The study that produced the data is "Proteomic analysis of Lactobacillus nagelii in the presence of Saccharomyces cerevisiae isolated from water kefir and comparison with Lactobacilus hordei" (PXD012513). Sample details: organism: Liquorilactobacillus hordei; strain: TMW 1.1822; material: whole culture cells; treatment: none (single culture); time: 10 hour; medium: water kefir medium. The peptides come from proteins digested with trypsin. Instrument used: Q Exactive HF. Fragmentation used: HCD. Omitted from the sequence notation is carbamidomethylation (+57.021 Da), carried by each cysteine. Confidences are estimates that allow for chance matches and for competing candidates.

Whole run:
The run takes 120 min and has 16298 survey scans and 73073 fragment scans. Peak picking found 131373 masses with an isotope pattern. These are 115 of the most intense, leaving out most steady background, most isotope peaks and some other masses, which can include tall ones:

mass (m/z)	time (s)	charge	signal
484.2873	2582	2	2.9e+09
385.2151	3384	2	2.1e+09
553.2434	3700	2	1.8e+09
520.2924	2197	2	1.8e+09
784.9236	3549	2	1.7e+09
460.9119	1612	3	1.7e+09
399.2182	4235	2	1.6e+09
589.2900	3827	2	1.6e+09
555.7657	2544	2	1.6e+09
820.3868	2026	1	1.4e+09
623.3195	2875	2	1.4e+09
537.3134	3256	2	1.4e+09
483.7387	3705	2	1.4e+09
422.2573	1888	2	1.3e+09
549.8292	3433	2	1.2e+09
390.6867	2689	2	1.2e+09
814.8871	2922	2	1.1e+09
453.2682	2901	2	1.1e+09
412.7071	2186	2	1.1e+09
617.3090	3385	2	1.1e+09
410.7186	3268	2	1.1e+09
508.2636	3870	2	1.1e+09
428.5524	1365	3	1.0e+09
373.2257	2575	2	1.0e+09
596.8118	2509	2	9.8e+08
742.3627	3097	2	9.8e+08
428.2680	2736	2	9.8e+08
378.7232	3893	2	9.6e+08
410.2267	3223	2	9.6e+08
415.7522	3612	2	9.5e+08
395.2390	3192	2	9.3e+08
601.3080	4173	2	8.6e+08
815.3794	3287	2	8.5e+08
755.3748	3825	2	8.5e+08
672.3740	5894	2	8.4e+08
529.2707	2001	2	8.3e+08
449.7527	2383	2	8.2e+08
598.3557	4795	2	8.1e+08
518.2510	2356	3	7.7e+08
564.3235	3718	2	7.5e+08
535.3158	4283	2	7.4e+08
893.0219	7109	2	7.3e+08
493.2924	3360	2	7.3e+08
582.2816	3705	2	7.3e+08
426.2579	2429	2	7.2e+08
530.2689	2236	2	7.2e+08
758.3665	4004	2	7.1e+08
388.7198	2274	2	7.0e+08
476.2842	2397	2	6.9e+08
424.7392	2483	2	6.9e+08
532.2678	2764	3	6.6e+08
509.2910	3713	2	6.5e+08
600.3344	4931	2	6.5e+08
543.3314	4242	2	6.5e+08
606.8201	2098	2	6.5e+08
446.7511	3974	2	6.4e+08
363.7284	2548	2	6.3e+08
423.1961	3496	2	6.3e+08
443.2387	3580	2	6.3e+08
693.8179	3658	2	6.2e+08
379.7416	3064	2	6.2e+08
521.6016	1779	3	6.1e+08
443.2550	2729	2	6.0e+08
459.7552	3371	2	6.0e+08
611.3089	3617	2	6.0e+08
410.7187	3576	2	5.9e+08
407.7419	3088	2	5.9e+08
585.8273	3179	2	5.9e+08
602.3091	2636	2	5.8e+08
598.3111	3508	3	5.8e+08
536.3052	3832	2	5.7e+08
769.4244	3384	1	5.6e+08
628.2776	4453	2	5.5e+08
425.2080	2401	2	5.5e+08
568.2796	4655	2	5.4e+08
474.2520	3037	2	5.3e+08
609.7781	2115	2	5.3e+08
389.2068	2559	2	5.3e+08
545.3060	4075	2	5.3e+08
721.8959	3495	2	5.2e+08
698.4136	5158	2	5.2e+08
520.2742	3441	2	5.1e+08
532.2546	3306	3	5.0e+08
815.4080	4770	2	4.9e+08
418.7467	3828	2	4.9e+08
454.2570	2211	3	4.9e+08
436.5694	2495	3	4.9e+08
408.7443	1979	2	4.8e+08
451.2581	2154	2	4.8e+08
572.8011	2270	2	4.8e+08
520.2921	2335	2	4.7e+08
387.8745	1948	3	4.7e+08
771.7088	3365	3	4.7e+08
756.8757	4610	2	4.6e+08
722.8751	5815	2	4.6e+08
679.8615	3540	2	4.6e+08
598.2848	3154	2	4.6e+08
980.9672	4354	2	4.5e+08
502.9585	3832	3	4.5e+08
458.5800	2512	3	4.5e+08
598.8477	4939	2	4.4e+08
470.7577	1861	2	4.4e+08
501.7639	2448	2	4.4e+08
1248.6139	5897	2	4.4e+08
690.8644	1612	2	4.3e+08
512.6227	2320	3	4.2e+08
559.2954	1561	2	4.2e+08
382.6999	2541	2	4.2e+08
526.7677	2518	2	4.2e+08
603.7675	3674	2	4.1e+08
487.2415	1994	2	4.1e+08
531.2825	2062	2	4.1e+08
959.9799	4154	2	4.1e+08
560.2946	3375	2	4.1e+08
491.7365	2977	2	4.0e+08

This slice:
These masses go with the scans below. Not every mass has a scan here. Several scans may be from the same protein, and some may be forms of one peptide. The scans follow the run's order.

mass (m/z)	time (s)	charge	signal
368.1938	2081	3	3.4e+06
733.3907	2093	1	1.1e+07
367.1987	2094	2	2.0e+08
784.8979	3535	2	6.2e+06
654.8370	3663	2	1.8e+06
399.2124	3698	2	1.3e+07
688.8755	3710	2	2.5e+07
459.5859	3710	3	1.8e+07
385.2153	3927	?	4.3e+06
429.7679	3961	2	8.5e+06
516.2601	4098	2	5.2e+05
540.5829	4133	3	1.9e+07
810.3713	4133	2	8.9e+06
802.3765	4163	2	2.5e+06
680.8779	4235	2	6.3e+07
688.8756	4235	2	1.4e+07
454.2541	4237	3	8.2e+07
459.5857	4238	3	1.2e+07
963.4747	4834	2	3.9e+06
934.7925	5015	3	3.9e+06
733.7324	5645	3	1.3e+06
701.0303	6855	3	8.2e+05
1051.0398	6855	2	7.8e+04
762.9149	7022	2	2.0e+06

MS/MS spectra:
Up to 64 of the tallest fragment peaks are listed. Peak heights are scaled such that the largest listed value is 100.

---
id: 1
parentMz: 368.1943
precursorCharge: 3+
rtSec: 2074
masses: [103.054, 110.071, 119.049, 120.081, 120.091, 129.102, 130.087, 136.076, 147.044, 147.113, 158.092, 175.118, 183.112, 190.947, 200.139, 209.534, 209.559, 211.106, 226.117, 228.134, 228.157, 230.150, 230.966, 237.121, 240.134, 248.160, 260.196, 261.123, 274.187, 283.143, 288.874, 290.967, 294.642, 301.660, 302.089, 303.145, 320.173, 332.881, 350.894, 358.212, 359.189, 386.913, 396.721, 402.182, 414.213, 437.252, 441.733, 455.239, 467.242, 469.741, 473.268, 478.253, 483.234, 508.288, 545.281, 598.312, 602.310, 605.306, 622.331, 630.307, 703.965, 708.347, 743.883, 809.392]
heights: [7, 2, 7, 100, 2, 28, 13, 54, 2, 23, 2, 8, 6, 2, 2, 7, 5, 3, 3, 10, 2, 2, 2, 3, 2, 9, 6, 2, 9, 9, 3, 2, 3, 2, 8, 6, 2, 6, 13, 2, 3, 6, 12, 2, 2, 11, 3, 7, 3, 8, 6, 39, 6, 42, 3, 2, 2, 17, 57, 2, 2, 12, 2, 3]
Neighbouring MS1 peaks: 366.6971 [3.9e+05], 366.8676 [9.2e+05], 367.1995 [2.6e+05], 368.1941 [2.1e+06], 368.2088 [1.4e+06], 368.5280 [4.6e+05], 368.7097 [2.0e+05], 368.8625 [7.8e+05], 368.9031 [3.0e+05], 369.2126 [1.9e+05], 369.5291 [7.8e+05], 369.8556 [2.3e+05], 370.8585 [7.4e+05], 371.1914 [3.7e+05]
Fragment assignments: 120.08 F immonium | 136.08 Y immonium | 478.25 y7(2+) | 129.10 y1-18 | 147.11 y1 | 130.09 y1-17 | 396.72 y6(2+) | 228.13 y4-18(2+) | 283.14 a2 | 248.16 y2 | 469.74 y7-17(2+) | 483.23 int. YRY | 473.27 y4 | 226.12 int. PQ | 545.28 int. RYPQ | 359.19 y3-17 | 467.24 b3 | 320.17 int. YR | 602.31 a4 | 358.21 y3-18 | 261.12 int. YP | 230.15 y2-18 | 630.31 b4
Peptide call: FYRYPQTK
Conf.: 95%
Protein: Phosphoribosylaminoimidazole carboxylase (BSQ49_01890, A0A3S6QRZ6, Liquorilactobacillus hordei)

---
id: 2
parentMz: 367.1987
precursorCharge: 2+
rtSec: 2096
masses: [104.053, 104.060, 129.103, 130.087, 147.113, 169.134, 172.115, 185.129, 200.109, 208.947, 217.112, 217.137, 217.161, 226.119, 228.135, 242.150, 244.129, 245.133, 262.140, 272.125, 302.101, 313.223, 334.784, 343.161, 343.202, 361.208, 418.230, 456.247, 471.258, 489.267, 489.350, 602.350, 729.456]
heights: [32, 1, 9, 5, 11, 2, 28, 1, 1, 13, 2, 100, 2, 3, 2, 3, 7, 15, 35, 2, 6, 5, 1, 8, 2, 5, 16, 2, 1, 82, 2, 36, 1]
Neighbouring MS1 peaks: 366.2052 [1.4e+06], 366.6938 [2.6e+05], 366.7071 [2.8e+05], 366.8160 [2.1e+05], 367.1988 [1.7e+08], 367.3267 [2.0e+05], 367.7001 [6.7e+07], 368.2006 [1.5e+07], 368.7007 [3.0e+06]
Fragment assignments: 217.14 a2 | 489.27 y5 | 602.35 y6 | 262.14 y2 | 104.05 M immonium | 418.23 y4 | 245.13 b2 | 147.11 y1 | 129.10 y1-18 | 343.16 int. AGVD | 244.13 y2-18 | 361.21 y3 | 130.09 y1-17 | 242.15 int. LAG | 228.14 int. AGV | 272.13 int. GVD | 471.26 y5-18 | 185.13 int. LA
Peptide call: MLAGVDK
Conf.: 99%
Protein: Chaperonin GroEL (groEL, A0A3Q8CLF6, Liquorilactobacillus hordei)

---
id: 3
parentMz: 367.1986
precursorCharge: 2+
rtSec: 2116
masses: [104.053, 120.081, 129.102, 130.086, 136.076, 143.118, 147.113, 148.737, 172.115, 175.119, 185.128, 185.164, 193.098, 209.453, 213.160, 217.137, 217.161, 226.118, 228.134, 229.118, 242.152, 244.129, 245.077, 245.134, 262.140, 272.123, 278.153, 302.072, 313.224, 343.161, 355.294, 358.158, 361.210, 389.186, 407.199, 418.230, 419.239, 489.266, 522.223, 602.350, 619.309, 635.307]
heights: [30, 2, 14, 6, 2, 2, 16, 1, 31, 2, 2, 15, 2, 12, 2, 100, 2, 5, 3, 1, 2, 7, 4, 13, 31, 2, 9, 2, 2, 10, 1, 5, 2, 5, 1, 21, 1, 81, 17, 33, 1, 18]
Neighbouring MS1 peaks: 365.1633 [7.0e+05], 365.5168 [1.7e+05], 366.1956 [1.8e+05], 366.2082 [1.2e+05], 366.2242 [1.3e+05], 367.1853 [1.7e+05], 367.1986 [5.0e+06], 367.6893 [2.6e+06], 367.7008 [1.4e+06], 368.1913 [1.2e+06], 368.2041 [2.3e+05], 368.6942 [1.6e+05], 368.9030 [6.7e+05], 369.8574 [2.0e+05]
The same precursor as scan 2 and at about the same time. The peaks in common include scan 2's b2, y1, y2, y3, y4, y5 and y6.
Fragment assignments: 217.14 a2 | 489.27 y5 | 602.35 y6 | 262.14 y2 | 104.05 M immonium | 418.23 y4 | 147.11 y1 | 129.10 y1-18 | 245.13 b2 | 343.16 int. AGVD | 244.13 y2-18 | 130.09 y1-17 | 228.13 int. AGV | 361.21 y3 | 185.13 int. LA | 272.12 int. GVD | 242.15 int. LAG
Peptide call: MLAGVDK
Conf.: 99%
Protein: Chaperonin GroEL (groEL, A0A3Q8CLF6, Liquorilactobacillus hordei)

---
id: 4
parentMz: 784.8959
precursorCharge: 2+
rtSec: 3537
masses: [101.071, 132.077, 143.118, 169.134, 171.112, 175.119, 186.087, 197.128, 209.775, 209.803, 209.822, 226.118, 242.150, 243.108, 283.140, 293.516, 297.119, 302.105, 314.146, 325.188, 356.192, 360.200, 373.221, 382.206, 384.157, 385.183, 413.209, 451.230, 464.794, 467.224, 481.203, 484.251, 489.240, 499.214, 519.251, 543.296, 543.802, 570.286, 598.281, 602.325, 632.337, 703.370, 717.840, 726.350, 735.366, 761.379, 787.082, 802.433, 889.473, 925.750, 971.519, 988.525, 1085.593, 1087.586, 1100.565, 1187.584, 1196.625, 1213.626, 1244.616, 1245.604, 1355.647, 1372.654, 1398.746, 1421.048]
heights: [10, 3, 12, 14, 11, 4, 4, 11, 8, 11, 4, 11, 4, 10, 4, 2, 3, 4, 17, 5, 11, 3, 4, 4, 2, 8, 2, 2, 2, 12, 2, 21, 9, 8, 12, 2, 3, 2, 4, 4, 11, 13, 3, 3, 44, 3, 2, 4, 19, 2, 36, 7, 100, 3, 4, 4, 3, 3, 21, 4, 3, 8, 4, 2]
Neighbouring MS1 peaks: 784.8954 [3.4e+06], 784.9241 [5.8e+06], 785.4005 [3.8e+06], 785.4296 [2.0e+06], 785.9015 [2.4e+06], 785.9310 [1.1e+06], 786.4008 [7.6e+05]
Fragment assignments: 735.37 y13(2+) | 971.52 y8 | 1244.62 y11 | 169.13 a2 | 519.25 y4 | 632.34 y5 | 197.13 b2 | 101.07 Q immonium | 499.21 int. PQGSE | 1372.65 y12 | 325.19 b3 | 598.28 b6 | 382.21 b4 | 1100.57 y9 | 175.12 y1 | 283.14 int. PQG | 1187.58 y10 | 1355.65 y12-17 | 761.38 y6 | 726.35 y13-18(2+) | 570.29 a6 | 451.23 b5-18
Peptide call: VPQGSEPLEITQDR
Conf.: 99%
Protein: Phosphoribosylaminoimidazole carboxylase (BSQ49_01890, A0A3S6QRZ6, Liquorilactobacillus hordei)

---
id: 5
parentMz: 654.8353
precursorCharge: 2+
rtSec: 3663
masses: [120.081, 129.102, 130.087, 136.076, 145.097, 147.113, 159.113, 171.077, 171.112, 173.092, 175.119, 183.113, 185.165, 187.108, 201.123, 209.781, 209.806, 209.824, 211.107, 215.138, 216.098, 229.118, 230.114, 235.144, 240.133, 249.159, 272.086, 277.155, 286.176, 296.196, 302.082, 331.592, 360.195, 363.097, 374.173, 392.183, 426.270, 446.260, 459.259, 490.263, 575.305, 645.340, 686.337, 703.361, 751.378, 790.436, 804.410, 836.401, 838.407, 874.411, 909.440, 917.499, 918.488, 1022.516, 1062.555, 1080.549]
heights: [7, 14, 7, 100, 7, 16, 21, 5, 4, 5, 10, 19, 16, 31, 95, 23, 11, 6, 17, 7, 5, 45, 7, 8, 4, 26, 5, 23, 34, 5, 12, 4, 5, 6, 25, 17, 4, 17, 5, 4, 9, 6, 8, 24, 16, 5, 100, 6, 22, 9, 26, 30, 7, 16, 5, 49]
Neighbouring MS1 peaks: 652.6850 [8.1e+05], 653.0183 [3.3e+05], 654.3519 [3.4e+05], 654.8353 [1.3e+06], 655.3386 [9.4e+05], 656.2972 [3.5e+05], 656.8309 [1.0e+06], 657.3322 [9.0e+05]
Fragment assignments: 136.08 Y immonium | 804.41 y7 | 201.12 a2 | 1080.55 y9 | 229.12 b2 | 917.50 y8 | 249.16 int. YL-28 | 374.17 b3-18 | 703.36 y6 | 277.16 int. YL | 392.18 b3 | 446.26 y4 | 211.11 b2-18 | 147.11 y1 | 129.10 y1-18 | 575.31 y5 | 686.34 y6-17 | 215.14 int. LT | 230.11 int. TQ | 130.09 y1-17 | 1062.56 y9-18 | 171.11 int. GL
Peptide call: EVYLTQEGLEK
Conf.: 99%
Protein: DNA translocase FtsK (BSQ49_07945, A0A3S6QQ47, Liquorilactobacillus hordei)
Probably mixed in: SVVLASGGFGANTK [z=2] - 187.11 b2 | 286.18 b3 | 490.26 y5 | 751.38 y8 | 838.41 y9 | 909.44 y10

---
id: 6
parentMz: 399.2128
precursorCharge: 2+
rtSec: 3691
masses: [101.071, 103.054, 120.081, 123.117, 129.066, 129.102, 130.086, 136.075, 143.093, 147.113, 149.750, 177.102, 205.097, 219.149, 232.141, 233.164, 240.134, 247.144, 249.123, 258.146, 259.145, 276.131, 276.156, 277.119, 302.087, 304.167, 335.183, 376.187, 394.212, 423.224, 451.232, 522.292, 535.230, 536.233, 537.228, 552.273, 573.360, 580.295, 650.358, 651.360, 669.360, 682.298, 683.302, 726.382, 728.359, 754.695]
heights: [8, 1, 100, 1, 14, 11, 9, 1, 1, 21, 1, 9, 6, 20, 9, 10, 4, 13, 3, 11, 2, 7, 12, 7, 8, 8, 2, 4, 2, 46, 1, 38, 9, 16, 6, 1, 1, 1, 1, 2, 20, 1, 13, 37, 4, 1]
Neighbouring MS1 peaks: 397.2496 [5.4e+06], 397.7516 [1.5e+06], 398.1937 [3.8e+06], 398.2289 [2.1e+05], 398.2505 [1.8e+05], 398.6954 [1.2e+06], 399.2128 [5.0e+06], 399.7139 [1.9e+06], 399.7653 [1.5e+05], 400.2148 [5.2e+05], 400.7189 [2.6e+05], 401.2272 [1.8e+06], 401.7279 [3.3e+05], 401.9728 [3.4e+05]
Fragment assignments: 120.08 F immonium | 423.22 y3 | 522.29 y4 | 726.38 y6 | 147.11 y1 | 669.36 y5 | 219.15 int. FV-28 | 129.07 b2 | 247.14 int. FV | 276.16 y2 | 258.15 y2-18 | 129.10 y1-18 | 177.10 int. GF-28 | 130.09 y1-17 | 304.17 int. GFV | 101.07 a2 | 277.12 int. FE | 276.13 b3 | 205.10 int. GF | 376.19 int. VFE | 249.12 int. FE-28 | 335.18 y5(2+) | 394.21 int. FVF | 451.23 int. GFVF
Peptide call: AGFVFEK
Conf.: 99%
Protein: Phosphoribosylaminoimidazole carboxylase (BSQ49_01890, A0A3S6QRZ6, Liquorilactobacillus hordei)

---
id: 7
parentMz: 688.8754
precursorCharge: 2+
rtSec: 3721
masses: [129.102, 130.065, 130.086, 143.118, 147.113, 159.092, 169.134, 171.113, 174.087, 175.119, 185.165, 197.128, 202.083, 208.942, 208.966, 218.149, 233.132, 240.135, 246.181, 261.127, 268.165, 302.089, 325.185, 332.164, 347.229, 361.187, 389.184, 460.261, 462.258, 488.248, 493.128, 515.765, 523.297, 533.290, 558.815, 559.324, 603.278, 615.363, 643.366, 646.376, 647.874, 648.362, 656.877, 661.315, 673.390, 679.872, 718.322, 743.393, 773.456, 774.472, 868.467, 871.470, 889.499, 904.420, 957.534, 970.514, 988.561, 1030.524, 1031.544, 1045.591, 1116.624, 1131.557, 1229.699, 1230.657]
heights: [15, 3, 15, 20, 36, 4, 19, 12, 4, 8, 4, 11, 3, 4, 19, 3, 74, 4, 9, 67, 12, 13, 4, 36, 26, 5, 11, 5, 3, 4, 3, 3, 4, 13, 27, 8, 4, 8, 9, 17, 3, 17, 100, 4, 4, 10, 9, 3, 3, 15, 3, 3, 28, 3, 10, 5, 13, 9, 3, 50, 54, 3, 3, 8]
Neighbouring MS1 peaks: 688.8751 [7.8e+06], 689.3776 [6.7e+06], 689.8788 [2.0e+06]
Fragment assignments: 656.88 prec-64(2+) | 233.13 a2 | 261.13 b2 | 1116.62 y11 | 1045.59 y10 | 332.16 b3 | 147.11 y1 | 889.50 y8 | 558.82 y11(2+) | 347.23 y3 | 646.38 y6 | 130.09 y1-17 | 129.10 y1-18 | 774.47 y7 | 533.29 y5 | 988.56 y9 | 268.17 b3-64 | 197.13 b2-64 | 389.18 b4 | 679.87 prec-18(2+) | 1030.52 b10 | 246.18 y2 | 615.36 y12(2+) | 460.26 a5 | 523.30 y10(2+) | 325.19 b4-64 | 603.28 b6 | 488.25 b5 | 1229.70 y12 | 462.26 y4 | 515.77 b10(2+)
Peptide call: M(+15.99)LAGVDKLADTVK
Conf.: 99%
Protein: Chaperonin GroEL (groEL, A0A3Q8CLF6, Liquorilactobacillus hordei)

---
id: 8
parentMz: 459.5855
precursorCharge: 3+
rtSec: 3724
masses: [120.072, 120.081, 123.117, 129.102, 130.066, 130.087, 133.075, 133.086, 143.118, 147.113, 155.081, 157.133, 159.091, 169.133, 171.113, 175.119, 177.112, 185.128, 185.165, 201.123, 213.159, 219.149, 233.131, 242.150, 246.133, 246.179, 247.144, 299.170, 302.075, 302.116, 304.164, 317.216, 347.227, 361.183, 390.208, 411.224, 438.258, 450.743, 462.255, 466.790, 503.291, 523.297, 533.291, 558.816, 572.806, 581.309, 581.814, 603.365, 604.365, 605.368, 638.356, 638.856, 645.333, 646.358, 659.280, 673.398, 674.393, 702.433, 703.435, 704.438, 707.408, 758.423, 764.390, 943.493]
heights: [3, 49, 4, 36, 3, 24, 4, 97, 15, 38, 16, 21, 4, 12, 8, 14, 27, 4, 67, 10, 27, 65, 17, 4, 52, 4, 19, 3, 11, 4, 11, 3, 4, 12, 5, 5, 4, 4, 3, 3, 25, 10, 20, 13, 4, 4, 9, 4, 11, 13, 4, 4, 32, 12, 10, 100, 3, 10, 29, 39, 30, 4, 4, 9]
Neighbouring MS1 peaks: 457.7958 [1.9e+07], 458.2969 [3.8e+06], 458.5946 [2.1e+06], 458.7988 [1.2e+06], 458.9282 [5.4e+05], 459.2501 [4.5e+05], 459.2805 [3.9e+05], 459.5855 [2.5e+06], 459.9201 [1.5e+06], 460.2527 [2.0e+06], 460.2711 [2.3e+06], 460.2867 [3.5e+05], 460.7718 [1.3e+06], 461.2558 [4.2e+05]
Same neutral mass as scan 7, at another charge and at about the same time. Shared peaks include scan 7's y1, y2, y3, y4, y5, y10(2+) and y11(2+).
Fragment assignments: 147.11 y1 | 129.10 y1-18 | 130.09 y1-17 | 533.29 y5 | 233.13 a2 | 558.82 y11(2+) | 304.16 a3 | 523.30 y10(2+) | 347.23 y3 | 246.18 y2 | 462.26 y4
Peptide call: M(+15.99)LAGVDKLADTVK
Conf.: 90%
Protein: Chaperonin GroEL (groEL, A0A3Q8CLF6, Liquorilactobacillus hordei)

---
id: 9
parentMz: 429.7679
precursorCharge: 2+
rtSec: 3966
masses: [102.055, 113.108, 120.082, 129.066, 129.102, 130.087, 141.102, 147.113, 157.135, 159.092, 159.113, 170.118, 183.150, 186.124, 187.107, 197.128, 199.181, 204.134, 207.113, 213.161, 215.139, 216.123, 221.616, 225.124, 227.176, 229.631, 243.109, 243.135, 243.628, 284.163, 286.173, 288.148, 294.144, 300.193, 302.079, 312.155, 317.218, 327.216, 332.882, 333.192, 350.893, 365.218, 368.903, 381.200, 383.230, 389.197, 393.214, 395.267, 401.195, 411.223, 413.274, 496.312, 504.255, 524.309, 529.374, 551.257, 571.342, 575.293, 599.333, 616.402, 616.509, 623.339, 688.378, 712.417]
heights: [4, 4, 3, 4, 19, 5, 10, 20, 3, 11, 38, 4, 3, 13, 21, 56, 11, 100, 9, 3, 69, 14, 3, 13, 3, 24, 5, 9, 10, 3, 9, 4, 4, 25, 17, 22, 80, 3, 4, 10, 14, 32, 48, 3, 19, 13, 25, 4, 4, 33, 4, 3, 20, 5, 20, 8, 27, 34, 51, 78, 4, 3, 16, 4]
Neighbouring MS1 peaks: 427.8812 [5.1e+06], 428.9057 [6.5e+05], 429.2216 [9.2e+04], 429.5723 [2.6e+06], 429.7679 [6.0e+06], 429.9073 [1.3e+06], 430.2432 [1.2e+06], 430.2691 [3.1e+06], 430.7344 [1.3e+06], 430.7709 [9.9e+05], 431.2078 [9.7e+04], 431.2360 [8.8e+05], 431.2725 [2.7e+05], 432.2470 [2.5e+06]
Fragment assignments: 204.13 y2 | 317.22 y3 | 616.40 y6 | 215.14 a2 | 411.22 b4-18 | 300.19 y3-17 | 312.16 b3-18 | 187.11 y2-17 | 147.11 y1 | 529.37 y5 | 129.10 y1-18 | 225.12 b2-18 | 186.12 y2-18 | 199.18 int. II-28 | 243.14 b2 | 524.31 b5-18 | 130.09 y1-17 | 413.27 y4-17 | 102.06 a1 | 227.18 int. II | 213.16 int. VI
Peptide call: ELSVIIGK
Conf.: 99%
Protein: Phosphoribosylaminoimidazole carboxylase (BSQ49_01890, A0A3S6QRZ6, Liquorilactobacillus hordei)
Probably mixed in: MRTPIIAGNWK [z=3] - 288.15 b2 | 333.19 y2 | 389.20 b3 | 504.26 y4 | 575.29 y5 | 599.33 b5 | 688.38 y6 | 712.42 b6

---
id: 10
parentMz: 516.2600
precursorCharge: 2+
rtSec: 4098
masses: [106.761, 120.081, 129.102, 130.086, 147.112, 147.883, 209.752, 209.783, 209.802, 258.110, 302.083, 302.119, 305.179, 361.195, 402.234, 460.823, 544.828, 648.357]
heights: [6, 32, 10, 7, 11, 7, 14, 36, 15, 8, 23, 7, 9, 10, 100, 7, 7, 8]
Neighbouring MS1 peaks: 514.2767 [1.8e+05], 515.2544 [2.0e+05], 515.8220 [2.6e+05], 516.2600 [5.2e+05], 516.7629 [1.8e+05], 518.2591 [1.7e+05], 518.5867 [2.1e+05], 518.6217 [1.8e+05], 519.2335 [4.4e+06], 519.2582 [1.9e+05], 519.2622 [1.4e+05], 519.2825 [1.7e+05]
Fragment assignments: -
Peptide call: unidentified

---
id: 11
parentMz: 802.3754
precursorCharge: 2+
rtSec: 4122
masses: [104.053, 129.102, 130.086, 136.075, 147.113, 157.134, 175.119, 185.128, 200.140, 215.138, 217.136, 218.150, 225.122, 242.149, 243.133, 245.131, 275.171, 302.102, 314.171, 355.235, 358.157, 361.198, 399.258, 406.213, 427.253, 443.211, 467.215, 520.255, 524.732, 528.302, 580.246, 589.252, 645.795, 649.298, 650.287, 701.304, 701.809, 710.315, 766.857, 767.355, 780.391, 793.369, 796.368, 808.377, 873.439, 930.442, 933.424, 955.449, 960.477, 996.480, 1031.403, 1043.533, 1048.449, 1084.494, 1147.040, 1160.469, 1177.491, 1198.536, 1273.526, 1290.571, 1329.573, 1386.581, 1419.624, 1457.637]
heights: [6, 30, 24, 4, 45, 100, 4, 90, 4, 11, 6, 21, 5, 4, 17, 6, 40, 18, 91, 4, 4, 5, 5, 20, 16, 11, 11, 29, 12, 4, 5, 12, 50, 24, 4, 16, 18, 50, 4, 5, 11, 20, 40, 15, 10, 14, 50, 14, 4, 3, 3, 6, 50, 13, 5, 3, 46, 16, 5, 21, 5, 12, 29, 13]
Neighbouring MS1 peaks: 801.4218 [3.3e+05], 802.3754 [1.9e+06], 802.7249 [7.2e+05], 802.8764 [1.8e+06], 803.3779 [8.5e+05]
Fragment assignments: 157.13 a2 | 314.17 b3 | 185.13 b2 | 645.80 y11(2+) | 1048.45 y9 | 710.32 y12(2+) | 933.42 y8 | 1177.49 y10 | 147.11 y1 | 796.37 y7 | 275.17 y3 | 129.10 y1-18 | 520.26 y5 | 1419.62 y12 | 649.30 y6 | 130.09 y1-17 | 1290.57 y11 | 218.15 y2 | 406.21 y4 | 793.37 prec-18(2+) | 701.81 y12-17(2+) | 243.13 int. IE | 701.30 y12-18(2+) | 427.25 b4 | 1198.54 b10 | 808.38 b7 | 955.45 b8 | 1084.49 b9 | 1457.64 b13 | 524.73 y9(2+) | 1386.58 b12 | 589.25 y10(2+) | 467.22 y8(2+) | 215.14 int. IE-28 | 780.39 a7 | 104.05 M immonium | 399.26 a4 | 767.36 y13(2+) iso1 | 580.25 y10-18(2+) | 225.12 int. IE-18 | 1329.57 b11 | 200.14 y2-18 | 766.86 y13(2+) | 1160.47 y10-17
Peptide call: AIELEDHFENMGAK
Conf.: 99%
Protein: Chaperonin GroEL (groEL, A0A3Q8CLF6, Liquorilactobacillus hordei)

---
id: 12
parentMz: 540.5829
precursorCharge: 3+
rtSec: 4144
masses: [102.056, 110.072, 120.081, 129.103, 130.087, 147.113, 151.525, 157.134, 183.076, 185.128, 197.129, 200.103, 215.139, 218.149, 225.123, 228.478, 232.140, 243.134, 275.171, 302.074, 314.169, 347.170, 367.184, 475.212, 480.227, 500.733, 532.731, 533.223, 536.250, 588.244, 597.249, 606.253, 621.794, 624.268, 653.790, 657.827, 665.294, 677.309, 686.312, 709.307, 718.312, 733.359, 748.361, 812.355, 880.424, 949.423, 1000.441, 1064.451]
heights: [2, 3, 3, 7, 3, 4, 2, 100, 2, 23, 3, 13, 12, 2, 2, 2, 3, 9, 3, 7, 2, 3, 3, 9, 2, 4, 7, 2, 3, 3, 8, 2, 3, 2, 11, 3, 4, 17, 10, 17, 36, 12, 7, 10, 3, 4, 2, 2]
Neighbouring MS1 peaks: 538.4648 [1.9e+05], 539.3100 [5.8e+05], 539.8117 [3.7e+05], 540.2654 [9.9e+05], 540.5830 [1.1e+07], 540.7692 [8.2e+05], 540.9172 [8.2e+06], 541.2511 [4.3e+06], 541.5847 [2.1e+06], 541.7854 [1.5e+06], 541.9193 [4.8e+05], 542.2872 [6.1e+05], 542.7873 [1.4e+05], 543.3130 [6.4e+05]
Compared with scan 11, the neutral mass is about 15.99 Da heavier. The peaks in common include that scan's b2, b3, y1, y2 and y3. Moved by the same mass, divided by the ion's charge: scan 11's y5 to 536.25, y6 to 665.29, y7 to 812.36, y8 to 949.42, y8(2+) to 475.21.
Fragment assignments: 157.13 a2 | 718.31 y12(2+) | 185.13 b2 | 709.31 y12-18(2+) | 215.14 int. IE-28 | 653.79 y11(2+) | 686.31 y12-64(2+) | 812.36 y7 | 475.21 y8(2+) | 243.13 int. IE | 597.25 y10(2+) | 748.36 y7-64 | 532.73 y9(2+) | 129.10 y1-18 | 665.29 y6 | 147.11 y1 | 949.42 y8 | 130.09 y1-17 | 621.79 y11-64(2+) | 588.24 y10-18(2+) | 536.25 y5 | 110.07 H immonium | 120.08 F immonium | 275.17 y3 | 225.12 int. IE-18 | 1064.45 y9 | 102.06 E immonium | 314.17 b3 | 218.15 y2
Peptide call: AIELEDHFENM(+15.99)GAK
Conf.: 99%
Protein: Chaperonin GroEL (groEL, A0A3Q8CLF6, Liquorilactobacillus hordei)

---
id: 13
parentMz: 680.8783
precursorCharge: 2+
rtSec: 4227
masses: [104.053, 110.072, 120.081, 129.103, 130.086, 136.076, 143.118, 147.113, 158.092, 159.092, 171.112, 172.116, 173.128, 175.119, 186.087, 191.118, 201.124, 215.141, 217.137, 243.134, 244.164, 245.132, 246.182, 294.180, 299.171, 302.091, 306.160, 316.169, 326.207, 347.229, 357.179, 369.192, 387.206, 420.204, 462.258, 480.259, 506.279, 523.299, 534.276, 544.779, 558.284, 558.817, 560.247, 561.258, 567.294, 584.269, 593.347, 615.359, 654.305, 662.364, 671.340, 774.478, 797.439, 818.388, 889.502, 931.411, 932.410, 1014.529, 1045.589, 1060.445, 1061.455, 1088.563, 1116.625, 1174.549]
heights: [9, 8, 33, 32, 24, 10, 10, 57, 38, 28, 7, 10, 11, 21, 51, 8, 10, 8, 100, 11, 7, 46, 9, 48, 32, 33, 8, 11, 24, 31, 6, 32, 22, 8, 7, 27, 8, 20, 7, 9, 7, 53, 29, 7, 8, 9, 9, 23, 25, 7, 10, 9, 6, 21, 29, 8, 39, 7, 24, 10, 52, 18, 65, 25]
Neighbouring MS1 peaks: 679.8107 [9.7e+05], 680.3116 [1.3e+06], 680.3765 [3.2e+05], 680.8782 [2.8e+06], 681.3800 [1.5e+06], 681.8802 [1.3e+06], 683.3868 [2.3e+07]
Relative to scan 8, the neutral mass is about 15.99 Da lighter. Shared peaks include scan 8's y1, y2, y3, y4, y10(2+) and y11(2+).
Fragment assignments: 217.14 a2 | 1116.63 y11 | 147.11 y1 | 558.82 y11(2+) | 245.13 b2 | 129.10 y1-18 | 347.23 y3 | 889.50 y8 | 1045.59 y10 | 130.09 y1-17 | 615.36 y12(2+) | 523.30 y10(2+) | 316.17 b3 | 774.48 y7 | 104.05 M immonium | 246.18 y2 | 1014.53 b10 | 462.26 y4
Peptide call: MLAGVDKLADTVK
Conf.: 99%
Protein: Chaperonin GroEL (groEL, A0A3Q8CLF6, Liquorilactobacillus hordei)

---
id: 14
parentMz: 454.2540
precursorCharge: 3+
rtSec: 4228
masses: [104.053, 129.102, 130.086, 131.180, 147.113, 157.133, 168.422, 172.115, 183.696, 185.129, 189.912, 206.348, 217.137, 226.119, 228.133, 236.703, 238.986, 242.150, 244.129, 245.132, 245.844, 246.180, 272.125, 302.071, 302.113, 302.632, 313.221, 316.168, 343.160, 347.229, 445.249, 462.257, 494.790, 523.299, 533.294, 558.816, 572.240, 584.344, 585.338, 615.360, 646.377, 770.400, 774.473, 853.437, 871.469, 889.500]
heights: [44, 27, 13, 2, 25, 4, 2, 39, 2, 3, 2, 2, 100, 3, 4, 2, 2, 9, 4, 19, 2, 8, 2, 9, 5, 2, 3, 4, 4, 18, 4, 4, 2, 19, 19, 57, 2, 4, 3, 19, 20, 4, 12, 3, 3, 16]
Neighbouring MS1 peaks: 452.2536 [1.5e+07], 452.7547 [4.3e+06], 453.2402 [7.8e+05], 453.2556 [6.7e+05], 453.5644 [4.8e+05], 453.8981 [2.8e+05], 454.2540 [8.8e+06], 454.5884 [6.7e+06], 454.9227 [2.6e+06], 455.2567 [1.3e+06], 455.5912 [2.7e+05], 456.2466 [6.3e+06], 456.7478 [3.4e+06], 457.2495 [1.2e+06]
Same neutral mass as scan 13, at another charge and at about the same time. Recurring here: scan 13's y2, y3, y4, y7, y8, y10(2+), y11(2+) and y12(2+).
Fragment assignments: 217.14 a2 | 558.82 y11(2+) | 104.05 M immonium | 129.10 y1-18 | 147.11 y1 | 646.38 y6 | 523.30 y10(2+) | 533.29 y5 | 615.36 y12(2+) | 245.13 b2 | 347.23 y3 | 889.50 y8 | 130.09 y1-17 | 774.47 y7 | 242.15 int. LAG | 246.18 y2 | 157.13 int. LA-28 | 445.25 y8(2+) | 316.17 b3 | 343.16 int. AGVD | 244.13 int. DK | 228.13 int. AGV | 462.26 y4 | 313.22 int. KLA | 185.13 int. LA | 272.13 int. GVD | 494.79 y9(2+)
Peptide call: MLAGVDKLADTVK
Conf.: 99%
Protein: Chaperonin GroEL (groEL, A0A3Q8CLF6, Liquorilactobacillus hordei)

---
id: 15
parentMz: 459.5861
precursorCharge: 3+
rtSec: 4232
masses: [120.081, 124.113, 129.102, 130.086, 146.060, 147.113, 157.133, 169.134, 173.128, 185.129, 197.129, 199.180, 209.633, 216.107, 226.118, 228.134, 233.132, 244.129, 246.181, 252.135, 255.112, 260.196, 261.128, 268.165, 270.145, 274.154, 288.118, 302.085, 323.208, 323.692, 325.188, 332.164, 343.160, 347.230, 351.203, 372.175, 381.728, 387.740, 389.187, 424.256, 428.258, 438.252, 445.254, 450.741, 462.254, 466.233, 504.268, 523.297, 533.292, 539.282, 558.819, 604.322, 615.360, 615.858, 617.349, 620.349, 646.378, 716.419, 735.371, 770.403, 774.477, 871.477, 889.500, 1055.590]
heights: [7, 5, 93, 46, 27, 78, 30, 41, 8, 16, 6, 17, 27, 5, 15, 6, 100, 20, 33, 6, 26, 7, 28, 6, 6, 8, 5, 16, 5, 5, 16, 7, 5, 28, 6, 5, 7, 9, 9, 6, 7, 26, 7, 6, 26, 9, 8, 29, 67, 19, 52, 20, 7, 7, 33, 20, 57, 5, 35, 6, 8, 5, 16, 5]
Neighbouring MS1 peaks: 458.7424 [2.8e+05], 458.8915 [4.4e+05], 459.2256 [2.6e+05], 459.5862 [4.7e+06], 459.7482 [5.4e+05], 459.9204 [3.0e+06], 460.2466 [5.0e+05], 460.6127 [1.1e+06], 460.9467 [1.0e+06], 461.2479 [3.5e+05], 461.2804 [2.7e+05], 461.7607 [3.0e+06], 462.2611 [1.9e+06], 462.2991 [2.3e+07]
Same neutral mass as scan 7, at another charge, but 9 min later. Recurring here: that scan's y4, y5, y6, y7, y8, y10(2+), y11(2+) and y12(2+).
Fragment assignments: 233.13 a2 | 129.10 y1-18 | 147.11 y1 | 533.29 y5 | 646.38 y6 | 558.82 y11(2+) | 130.09 y1-17 | 246.18 y2 | 157.13 int. LA-28 | 523.30 y10(2+) | 261.13 b2 | 347.23 y3 | 438.25 prec-64(3+) | 462.25 y4 | 244.13 int. DK | 539.28 b6-64 | 185.13 int. LA | 889.50 y8 | 325.19 b4-64 | 389.19 b4 | 387.74 y7(2+) | 774.48 y7 | 332.16 b3 | 615.86 y12(2+) iso1 | 445.25 y8(2+) | 615.36 y12(2+) | 197.13 b2-64 | 424.26 b5-64 | 228.13 int. AGV | 268.17 b3-64 | 343.16 int. AGVD | 323.69 y6(2+) | 288.12 int. ADT
Peptide call: M(+15.99)LAGVDKLADTVK
Conf.: 99%
Protein: Chaperonin GroEL (groEL, A0A3Q8CLF6, Liquorilactobacillus hordei)

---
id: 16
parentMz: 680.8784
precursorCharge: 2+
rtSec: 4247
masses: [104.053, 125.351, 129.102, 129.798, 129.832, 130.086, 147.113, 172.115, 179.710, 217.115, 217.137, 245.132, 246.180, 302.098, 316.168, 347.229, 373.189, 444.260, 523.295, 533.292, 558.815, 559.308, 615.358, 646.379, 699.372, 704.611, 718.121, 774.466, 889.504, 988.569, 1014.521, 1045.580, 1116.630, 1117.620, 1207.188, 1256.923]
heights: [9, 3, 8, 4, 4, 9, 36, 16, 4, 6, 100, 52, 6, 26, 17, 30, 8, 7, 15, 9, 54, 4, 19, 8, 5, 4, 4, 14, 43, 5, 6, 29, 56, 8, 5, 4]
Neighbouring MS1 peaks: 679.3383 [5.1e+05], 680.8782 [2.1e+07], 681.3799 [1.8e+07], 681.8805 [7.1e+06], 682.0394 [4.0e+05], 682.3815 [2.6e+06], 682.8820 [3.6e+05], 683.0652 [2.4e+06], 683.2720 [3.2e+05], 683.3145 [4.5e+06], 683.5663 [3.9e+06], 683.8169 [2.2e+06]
The same precursor as scan 13 and at about the same time. Shared peaks include scan 13's y3, y7, y8, y10, y10(2+), y11, y11(2+) and y12(2+).
Fragment assignments: 217.14 a2 | 1116.63 y11 | 558.82 y11(2+) | 245.13 b2 | 889.50 y8 | 147.11 y1 | 347.23 y3 | 1045.58 y10 | 615.36 y12(2+) | 316.17 b3 | 523.30 y10(2+) | 774.47 y7 | 104.05 M immonium | 533.29 y5 | 130.09 y1-17 | 646.38 y6 | 129.10 y1-18 | 373.19 b4 | 246.18 y2 | 1014.52 b10 | 988.57 y9
Peptide call: MLAGVDKLADTVK
Conf.: 99%
Protein: Chaperonin GroEL (groEL, A0A3Q8CLF6, Liquorilactobacillus hordei)

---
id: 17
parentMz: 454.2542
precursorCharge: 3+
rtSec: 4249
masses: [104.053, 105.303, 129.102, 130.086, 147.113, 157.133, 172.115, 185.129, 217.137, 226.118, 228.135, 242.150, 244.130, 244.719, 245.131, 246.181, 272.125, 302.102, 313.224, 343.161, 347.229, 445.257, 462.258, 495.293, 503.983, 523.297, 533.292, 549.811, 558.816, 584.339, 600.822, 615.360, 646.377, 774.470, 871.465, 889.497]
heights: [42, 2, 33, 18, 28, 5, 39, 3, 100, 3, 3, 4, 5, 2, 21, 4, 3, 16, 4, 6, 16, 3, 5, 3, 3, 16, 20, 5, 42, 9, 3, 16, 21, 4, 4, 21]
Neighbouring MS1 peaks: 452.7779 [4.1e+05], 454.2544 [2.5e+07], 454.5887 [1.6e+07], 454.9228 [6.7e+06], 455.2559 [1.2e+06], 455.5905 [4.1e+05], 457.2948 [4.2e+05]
The same precursor as scan 14 and at about the same time. The peaks in common include that scan's y5, y6, y7, y8, y8(2+), y10(2+), y11(2+) and y12(2+).
Fragment assignments: 217.14 a2 | 104.05 M immonium | 558.82 y11(2+) | 129.10 y1-18 | 147.11 y1 | 646.38 y6 | 245.13 b2 | 889.50 y8 | 533.29 y5 | 130.09 y1-17 | 523.30 y10(2+) | 615.36 y12(2+) | 347.23 y3 | 343.16 int. AGVD | 462.26 y4 | 244.13 int. DK | 549.81 y11-18(2+) | 157.13 int. LA-28 | 313.22 int. KLA | 246.18 y2 | 774.47 y7 | 242.15 int. LAG | 185.13 int. LA | 445.26 y8(2+) | 272.13 int. GVD | 228.14 int. AGV
Peptide call: MLAGVDKLADTVK
Conf.: 99%
Protein: Chaperonin GroEL (groEL, A0A3Q8CLF6, Liquorilactobacillus hordei)

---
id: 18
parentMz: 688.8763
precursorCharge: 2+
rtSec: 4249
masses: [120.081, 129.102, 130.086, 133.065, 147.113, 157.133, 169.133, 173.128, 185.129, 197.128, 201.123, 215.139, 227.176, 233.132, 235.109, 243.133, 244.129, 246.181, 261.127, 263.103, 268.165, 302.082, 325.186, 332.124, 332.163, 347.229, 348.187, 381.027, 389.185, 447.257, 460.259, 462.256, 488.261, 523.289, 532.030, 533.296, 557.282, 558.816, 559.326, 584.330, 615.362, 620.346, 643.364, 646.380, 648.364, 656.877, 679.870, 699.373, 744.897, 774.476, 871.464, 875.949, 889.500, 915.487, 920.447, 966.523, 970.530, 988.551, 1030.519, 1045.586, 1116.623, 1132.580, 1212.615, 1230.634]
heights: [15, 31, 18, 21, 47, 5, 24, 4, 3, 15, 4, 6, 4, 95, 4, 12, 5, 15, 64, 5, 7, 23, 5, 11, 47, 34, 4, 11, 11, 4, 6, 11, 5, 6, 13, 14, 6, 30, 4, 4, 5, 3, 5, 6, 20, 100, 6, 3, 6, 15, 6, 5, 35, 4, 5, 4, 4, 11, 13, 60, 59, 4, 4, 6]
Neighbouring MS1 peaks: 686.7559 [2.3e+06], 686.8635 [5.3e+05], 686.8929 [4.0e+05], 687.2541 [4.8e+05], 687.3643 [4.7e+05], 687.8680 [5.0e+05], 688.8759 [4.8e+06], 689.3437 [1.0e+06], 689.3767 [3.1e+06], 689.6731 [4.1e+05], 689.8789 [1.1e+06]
The same neutral mass as scan 15, at another charge and at about the same time. The peaks in common include that scan's y4, y5, y6, y7, y8, y10(2+), y11(2+) and y12(2+).
Fragment assignments: 656.88 prec-64(2+) | 233.13 a2 | 261.13 b2 | 1045.59 y10 | 1116.62 y11 | 332.16 b3 | 147.11 y1 | 889.50 y8 | 347.23 y3 | 129.10 y1-18 | 558.82 y11(2+) | 130.09 y1-17 | 197.13 b2-64 | 246.18 y2 | 774.48 y7 | 533.30 y5 | 1030.52 b10 | 462.26 y4 | 389.19 b4 | 988.55 y9 | 268.17 b3-64 | 646.38 y6 | 557.28 b11-18(2+) | 460.26 a5 | 679.87 prec-18(2+) | 1230.63 b12 | 523.29 y10(2+) | 615.36 y12(2+) | 488.26 b5 | 157.13 int. LA-28 | 244.13 int. DK | 325.19 b4-64 | 173.13 int. TV-28 | 1212.62 b12-18 | 915.49 b9 | 966.52 b10-64 | 201.12 int. TV | 185.13 int. LA
Peptide call: M(+15.99)LAGVDKLADTVK
Conf.: 99%
Protein: Chaperonin GroEL (groEL, A0A3Q8CLF6, Liquorilactobacillus hordei)

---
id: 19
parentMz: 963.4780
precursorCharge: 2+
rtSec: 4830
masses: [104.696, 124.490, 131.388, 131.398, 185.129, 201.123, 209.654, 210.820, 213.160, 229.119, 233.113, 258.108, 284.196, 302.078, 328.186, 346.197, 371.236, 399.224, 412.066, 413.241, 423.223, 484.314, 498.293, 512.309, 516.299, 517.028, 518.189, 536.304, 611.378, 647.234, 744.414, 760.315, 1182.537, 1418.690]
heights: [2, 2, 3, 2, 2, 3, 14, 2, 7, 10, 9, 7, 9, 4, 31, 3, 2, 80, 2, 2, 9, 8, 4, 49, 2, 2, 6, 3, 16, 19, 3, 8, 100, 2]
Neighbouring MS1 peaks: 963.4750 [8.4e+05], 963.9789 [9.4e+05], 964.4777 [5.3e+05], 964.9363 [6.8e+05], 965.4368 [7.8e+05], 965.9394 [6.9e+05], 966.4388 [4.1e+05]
Fragment assignments: -
Peptide call: none found

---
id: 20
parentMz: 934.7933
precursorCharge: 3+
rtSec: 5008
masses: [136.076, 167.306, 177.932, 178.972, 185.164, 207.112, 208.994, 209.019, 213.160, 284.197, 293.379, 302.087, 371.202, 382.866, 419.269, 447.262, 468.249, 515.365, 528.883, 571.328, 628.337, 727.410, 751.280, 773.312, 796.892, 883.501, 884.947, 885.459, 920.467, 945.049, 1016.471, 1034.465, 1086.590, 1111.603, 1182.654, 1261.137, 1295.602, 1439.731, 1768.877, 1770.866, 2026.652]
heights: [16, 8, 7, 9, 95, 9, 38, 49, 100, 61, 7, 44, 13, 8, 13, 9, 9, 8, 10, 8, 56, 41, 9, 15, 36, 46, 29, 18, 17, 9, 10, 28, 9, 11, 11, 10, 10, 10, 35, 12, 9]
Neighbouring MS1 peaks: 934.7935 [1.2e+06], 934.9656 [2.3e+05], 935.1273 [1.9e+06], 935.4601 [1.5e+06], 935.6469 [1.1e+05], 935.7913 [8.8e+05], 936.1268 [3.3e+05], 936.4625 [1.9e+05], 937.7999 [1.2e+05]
Fragment assignments: 213.16 b2 | 185.16 a2 | 284.20 b3 | 628.34 y6 | 883.50 y9 | 727.41 y7 | 1768.88 y17 | 884.95 y17(2+) | 1034.47 b10 | 920.47 y18(2+) | 136.08 Y immonium | 371.20 y3 | 1111.60 y11 | 1182.65 y12 | 1295.60 y25(2+) | 1439.73 y14 | 1016.47 b10-18 | 447.26 b4 | 571.33 y5
Peptide call: VIAYNSDEAAPTMQEADLGVVGSLHSK
Conf.: 99%
Protein: Phosphoribosylaminoimidazole carboxylase (BSQ49_01890, A0A3S6QRZ6, Liquorilactobacillus hordei)

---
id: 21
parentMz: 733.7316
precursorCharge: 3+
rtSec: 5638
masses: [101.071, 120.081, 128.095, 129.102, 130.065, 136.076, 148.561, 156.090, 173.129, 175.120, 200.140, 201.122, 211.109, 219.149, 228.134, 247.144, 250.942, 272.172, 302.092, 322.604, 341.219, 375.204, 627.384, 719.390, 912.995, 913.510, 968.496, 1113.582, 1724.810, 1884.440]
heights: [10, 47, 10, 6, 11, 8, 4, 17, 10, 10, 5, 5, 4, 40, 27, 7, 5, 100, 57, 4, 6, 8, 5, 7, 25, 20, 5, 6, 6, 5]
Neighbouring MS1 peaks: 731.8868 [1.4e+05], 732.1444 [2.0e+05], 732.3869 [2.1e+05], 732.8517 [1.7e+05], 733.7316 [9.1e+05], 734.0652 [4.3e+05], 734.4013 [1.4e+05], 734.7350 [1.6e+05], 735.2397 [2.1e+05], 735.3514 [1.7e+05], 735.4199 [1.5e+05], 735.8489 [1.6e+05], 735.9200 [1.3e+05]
Fragment assignments: 120.08 F immonium | 219.15 a2 | 913.00 y16(2+) | 175.12 y1 | 101.07 Q immonium | 375.20 b3 | 247.14 b2 | 1113.58 y9 | 627.38 y5
Peptide call: FVQPTVMVAIKNEDLEPLR
Conf.: 80%
Protein: Phosphoribosylaminoimidazole carboxylase (BSQ49_01890, A0A3S6QRZ6, Liquorilactobacillus hordei), if the peptide is right

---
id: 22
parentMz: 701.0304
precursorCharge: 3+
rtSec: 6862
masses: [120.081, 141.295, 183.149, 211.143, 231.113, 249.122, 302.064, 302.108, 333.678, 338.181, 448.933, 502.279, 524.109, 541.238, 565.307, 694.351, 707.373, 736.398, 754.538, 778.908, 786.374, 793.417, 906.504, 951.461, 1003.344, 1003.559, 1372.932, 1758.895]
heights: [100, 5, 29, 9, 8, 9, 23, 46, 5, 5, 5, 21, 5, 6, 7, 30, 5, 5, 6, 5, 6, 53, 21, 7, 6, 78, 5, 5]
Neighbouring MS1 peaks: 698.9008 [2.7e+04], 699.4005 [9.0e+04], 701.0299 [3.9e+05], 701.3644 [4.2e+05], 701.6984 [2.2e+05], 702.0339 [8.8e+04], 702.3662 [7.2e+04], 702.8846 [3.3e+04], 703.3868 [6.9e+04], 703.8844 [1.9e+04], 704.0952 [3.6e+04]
Fragment assignments: 120.08 F immonium | 1003.56 y8 | 793.42 y6 | 694.35 y5 | 183.15 int. PI-28 | 502.28 y8(2+) | 906.50 y7 | 211.14 int. PI | 249.12 a2 | 565.31 y4 | 951.46 b8 | 786.37 b7-18 | 338.18 y2
Peptide call: EFDGKLNFFPIVENIYR
Conf.: 90%
Protein: Phosphoribosylaminoimidazole carboxylase (BSQ49_01890, A0A3S6QRZ6, Liquorilactobacillus hordei)

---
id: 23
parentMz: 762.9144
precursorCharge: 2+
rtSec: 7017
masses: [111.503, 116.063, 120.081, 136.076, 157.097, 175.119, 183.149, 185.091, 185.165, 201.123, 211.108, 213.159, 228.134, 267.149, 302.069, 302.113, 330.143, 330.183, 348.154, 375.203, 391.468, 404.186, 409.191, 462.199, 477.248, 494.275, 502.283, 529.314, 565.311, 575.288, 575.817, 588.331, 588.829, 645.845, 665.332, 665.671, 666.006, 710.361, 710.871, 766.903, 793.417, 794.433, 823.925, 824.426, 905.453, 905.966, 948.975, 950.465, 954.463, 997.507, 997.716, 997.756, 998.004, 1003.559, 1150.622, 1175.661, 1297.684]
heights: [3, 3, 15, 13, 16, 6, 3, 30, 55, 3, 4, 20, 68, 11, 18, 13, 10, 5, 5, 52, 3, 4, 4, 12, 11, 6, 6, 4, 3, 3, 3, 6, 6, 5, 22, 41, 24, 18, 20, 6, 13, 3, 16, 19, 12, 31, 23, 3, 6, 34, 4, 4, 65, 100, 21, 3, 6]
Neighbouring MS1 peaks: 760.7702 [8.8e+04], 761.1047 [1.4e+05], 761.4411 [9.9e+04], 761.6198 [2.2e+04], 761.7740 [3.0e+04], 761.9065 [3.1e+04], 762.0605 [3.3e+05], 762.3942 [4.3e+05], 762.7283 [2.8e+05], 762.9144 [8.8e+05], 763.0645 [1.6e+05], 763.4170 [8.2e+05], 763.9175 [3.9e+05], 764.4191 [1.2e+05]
Compared with scan 22, the neutral mass is about 576.26 Da lighter. Recurring here: that scan's y4, y6, y8 and y8(2+). Shifted by that mass: scan 22's b8 to 375.20 (b3 here).
Fragment assignments: 1003.56 y8 | 228.13 b2 | 375.20 b3 | 1150.62 y9 | 120.08 F immonium | 793.42 y6 | 136.08 Y immonium | 1297.68 y10 | 502.28 y8(2+) | 175.12 y1 | 211.11 b2-17 | 565.31 y4 | 575.82 y9(2+)
Peptide call: LNFFPIVENIYR
Conf.: 99%
Protein: Phosphoribosylaminoimidazole carboxylase (BSQ49_01890, A0A3S6QRZ6, Liquorilactobacillus hordei)

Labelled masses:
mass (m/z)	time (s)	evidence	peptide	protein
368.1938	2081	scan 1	FYRYPQTK	Phosphoribosylaminoimidazole carboxylase (A0A3S6QRZ6)
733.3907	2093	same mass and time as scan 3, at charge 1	MLAGVDK	groEL
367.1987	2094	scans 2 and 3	MLAGVDK	groEL
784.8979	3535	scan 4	VPQGSEPLEITQDR	Phosphoribosylaminoimidazole carboxylase (A0A3S6QRZ6)
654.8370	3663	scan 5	EVYLTQEGLEK	DNA translocase FtsK (A0A3S6QQ47)
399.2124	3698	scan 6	AGFVFEK	Phosphoribosylaminoimidazole carboxylase (A0A3S6QRZ6)
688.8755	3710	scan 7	M(+15.99)LAGVDKLADTVK	groEL
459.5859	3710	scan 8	M(+15.99)LAGVDKLADTVK	groEL
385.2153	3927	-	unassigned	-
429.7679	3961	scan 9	ELSVIIGK	Phosphoribosylaminoimidazole carboxylase (A0A3S6QRZ6)
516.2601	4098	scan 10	unassigned	-
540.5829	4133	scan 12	AIELEDHFENM(+15.99)GAK	groEL
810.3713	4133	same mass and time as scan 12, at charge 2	AIELEDHFENM(+15.99)GAK	groEL
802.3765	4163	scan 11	AIELEDHFENMGAK	groEL
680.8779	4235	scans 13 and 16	MLAGVDKLADTVK	groEL
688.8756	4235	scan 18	M(+15.99)LAGVDKLADTVK	groEL
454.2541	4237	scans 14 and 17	MLAGVDKLADTVK	groEL
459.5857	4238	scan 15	M(+15.99)LAGVDKLADTVK	groEL
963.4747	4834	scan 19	unassigned	-
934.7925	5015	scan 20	VIAYNSDEAAPTMQEADLGVVGSLHSK	Phosphoribosylaminoimidazole carboxylase (A0A3S6QRZ6)
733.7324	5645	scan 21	FVQPTVMVAIKNEDLEPLR (uncertain)	Phosphoribosylaminoimidazole carboxylase (A0A3S6QRZ6), if the peptide is right
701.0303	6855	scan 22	EFDGKLNFFPIVENIYR	Phosphoribosylaminoimidazole carboxylase (A0A3S6QRZ6)
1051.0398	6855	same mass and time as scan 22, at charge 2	EFDGKLNFFPIVENIYR	Phosphoribosylaminoimidazole carboxylase (A0A3S6QRZ6)
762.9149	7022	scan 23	LNFFPIVENIYR	Phosphoribosylaminoimidazole carboxylase (A0A3S6QRZ6)

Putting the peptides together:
- Scans 1, 4, 6, 9, 20, 22 and 23: 7 peptides of Phosphoribosylaminoimidazole carboxylase (BSQ49_01890, A0A3S6QRZ6, Liquorilactobacillus hordei). These scans cover residues 35-61, 95-108, 191-215, 277-283 and 338-345 of its 392 residues. Scan 21 may belong here too.
- Scans 2, 3, 7, 8, 11, 12, 13, 14, 15, 16, 17 and 18: 3 peptides of Chaperonin GroEL (groEL, A0A3Q8CLF6, Liquorilactobacillus hordei). These scans cover residues 15-27 and 58-71 of its 540 residues.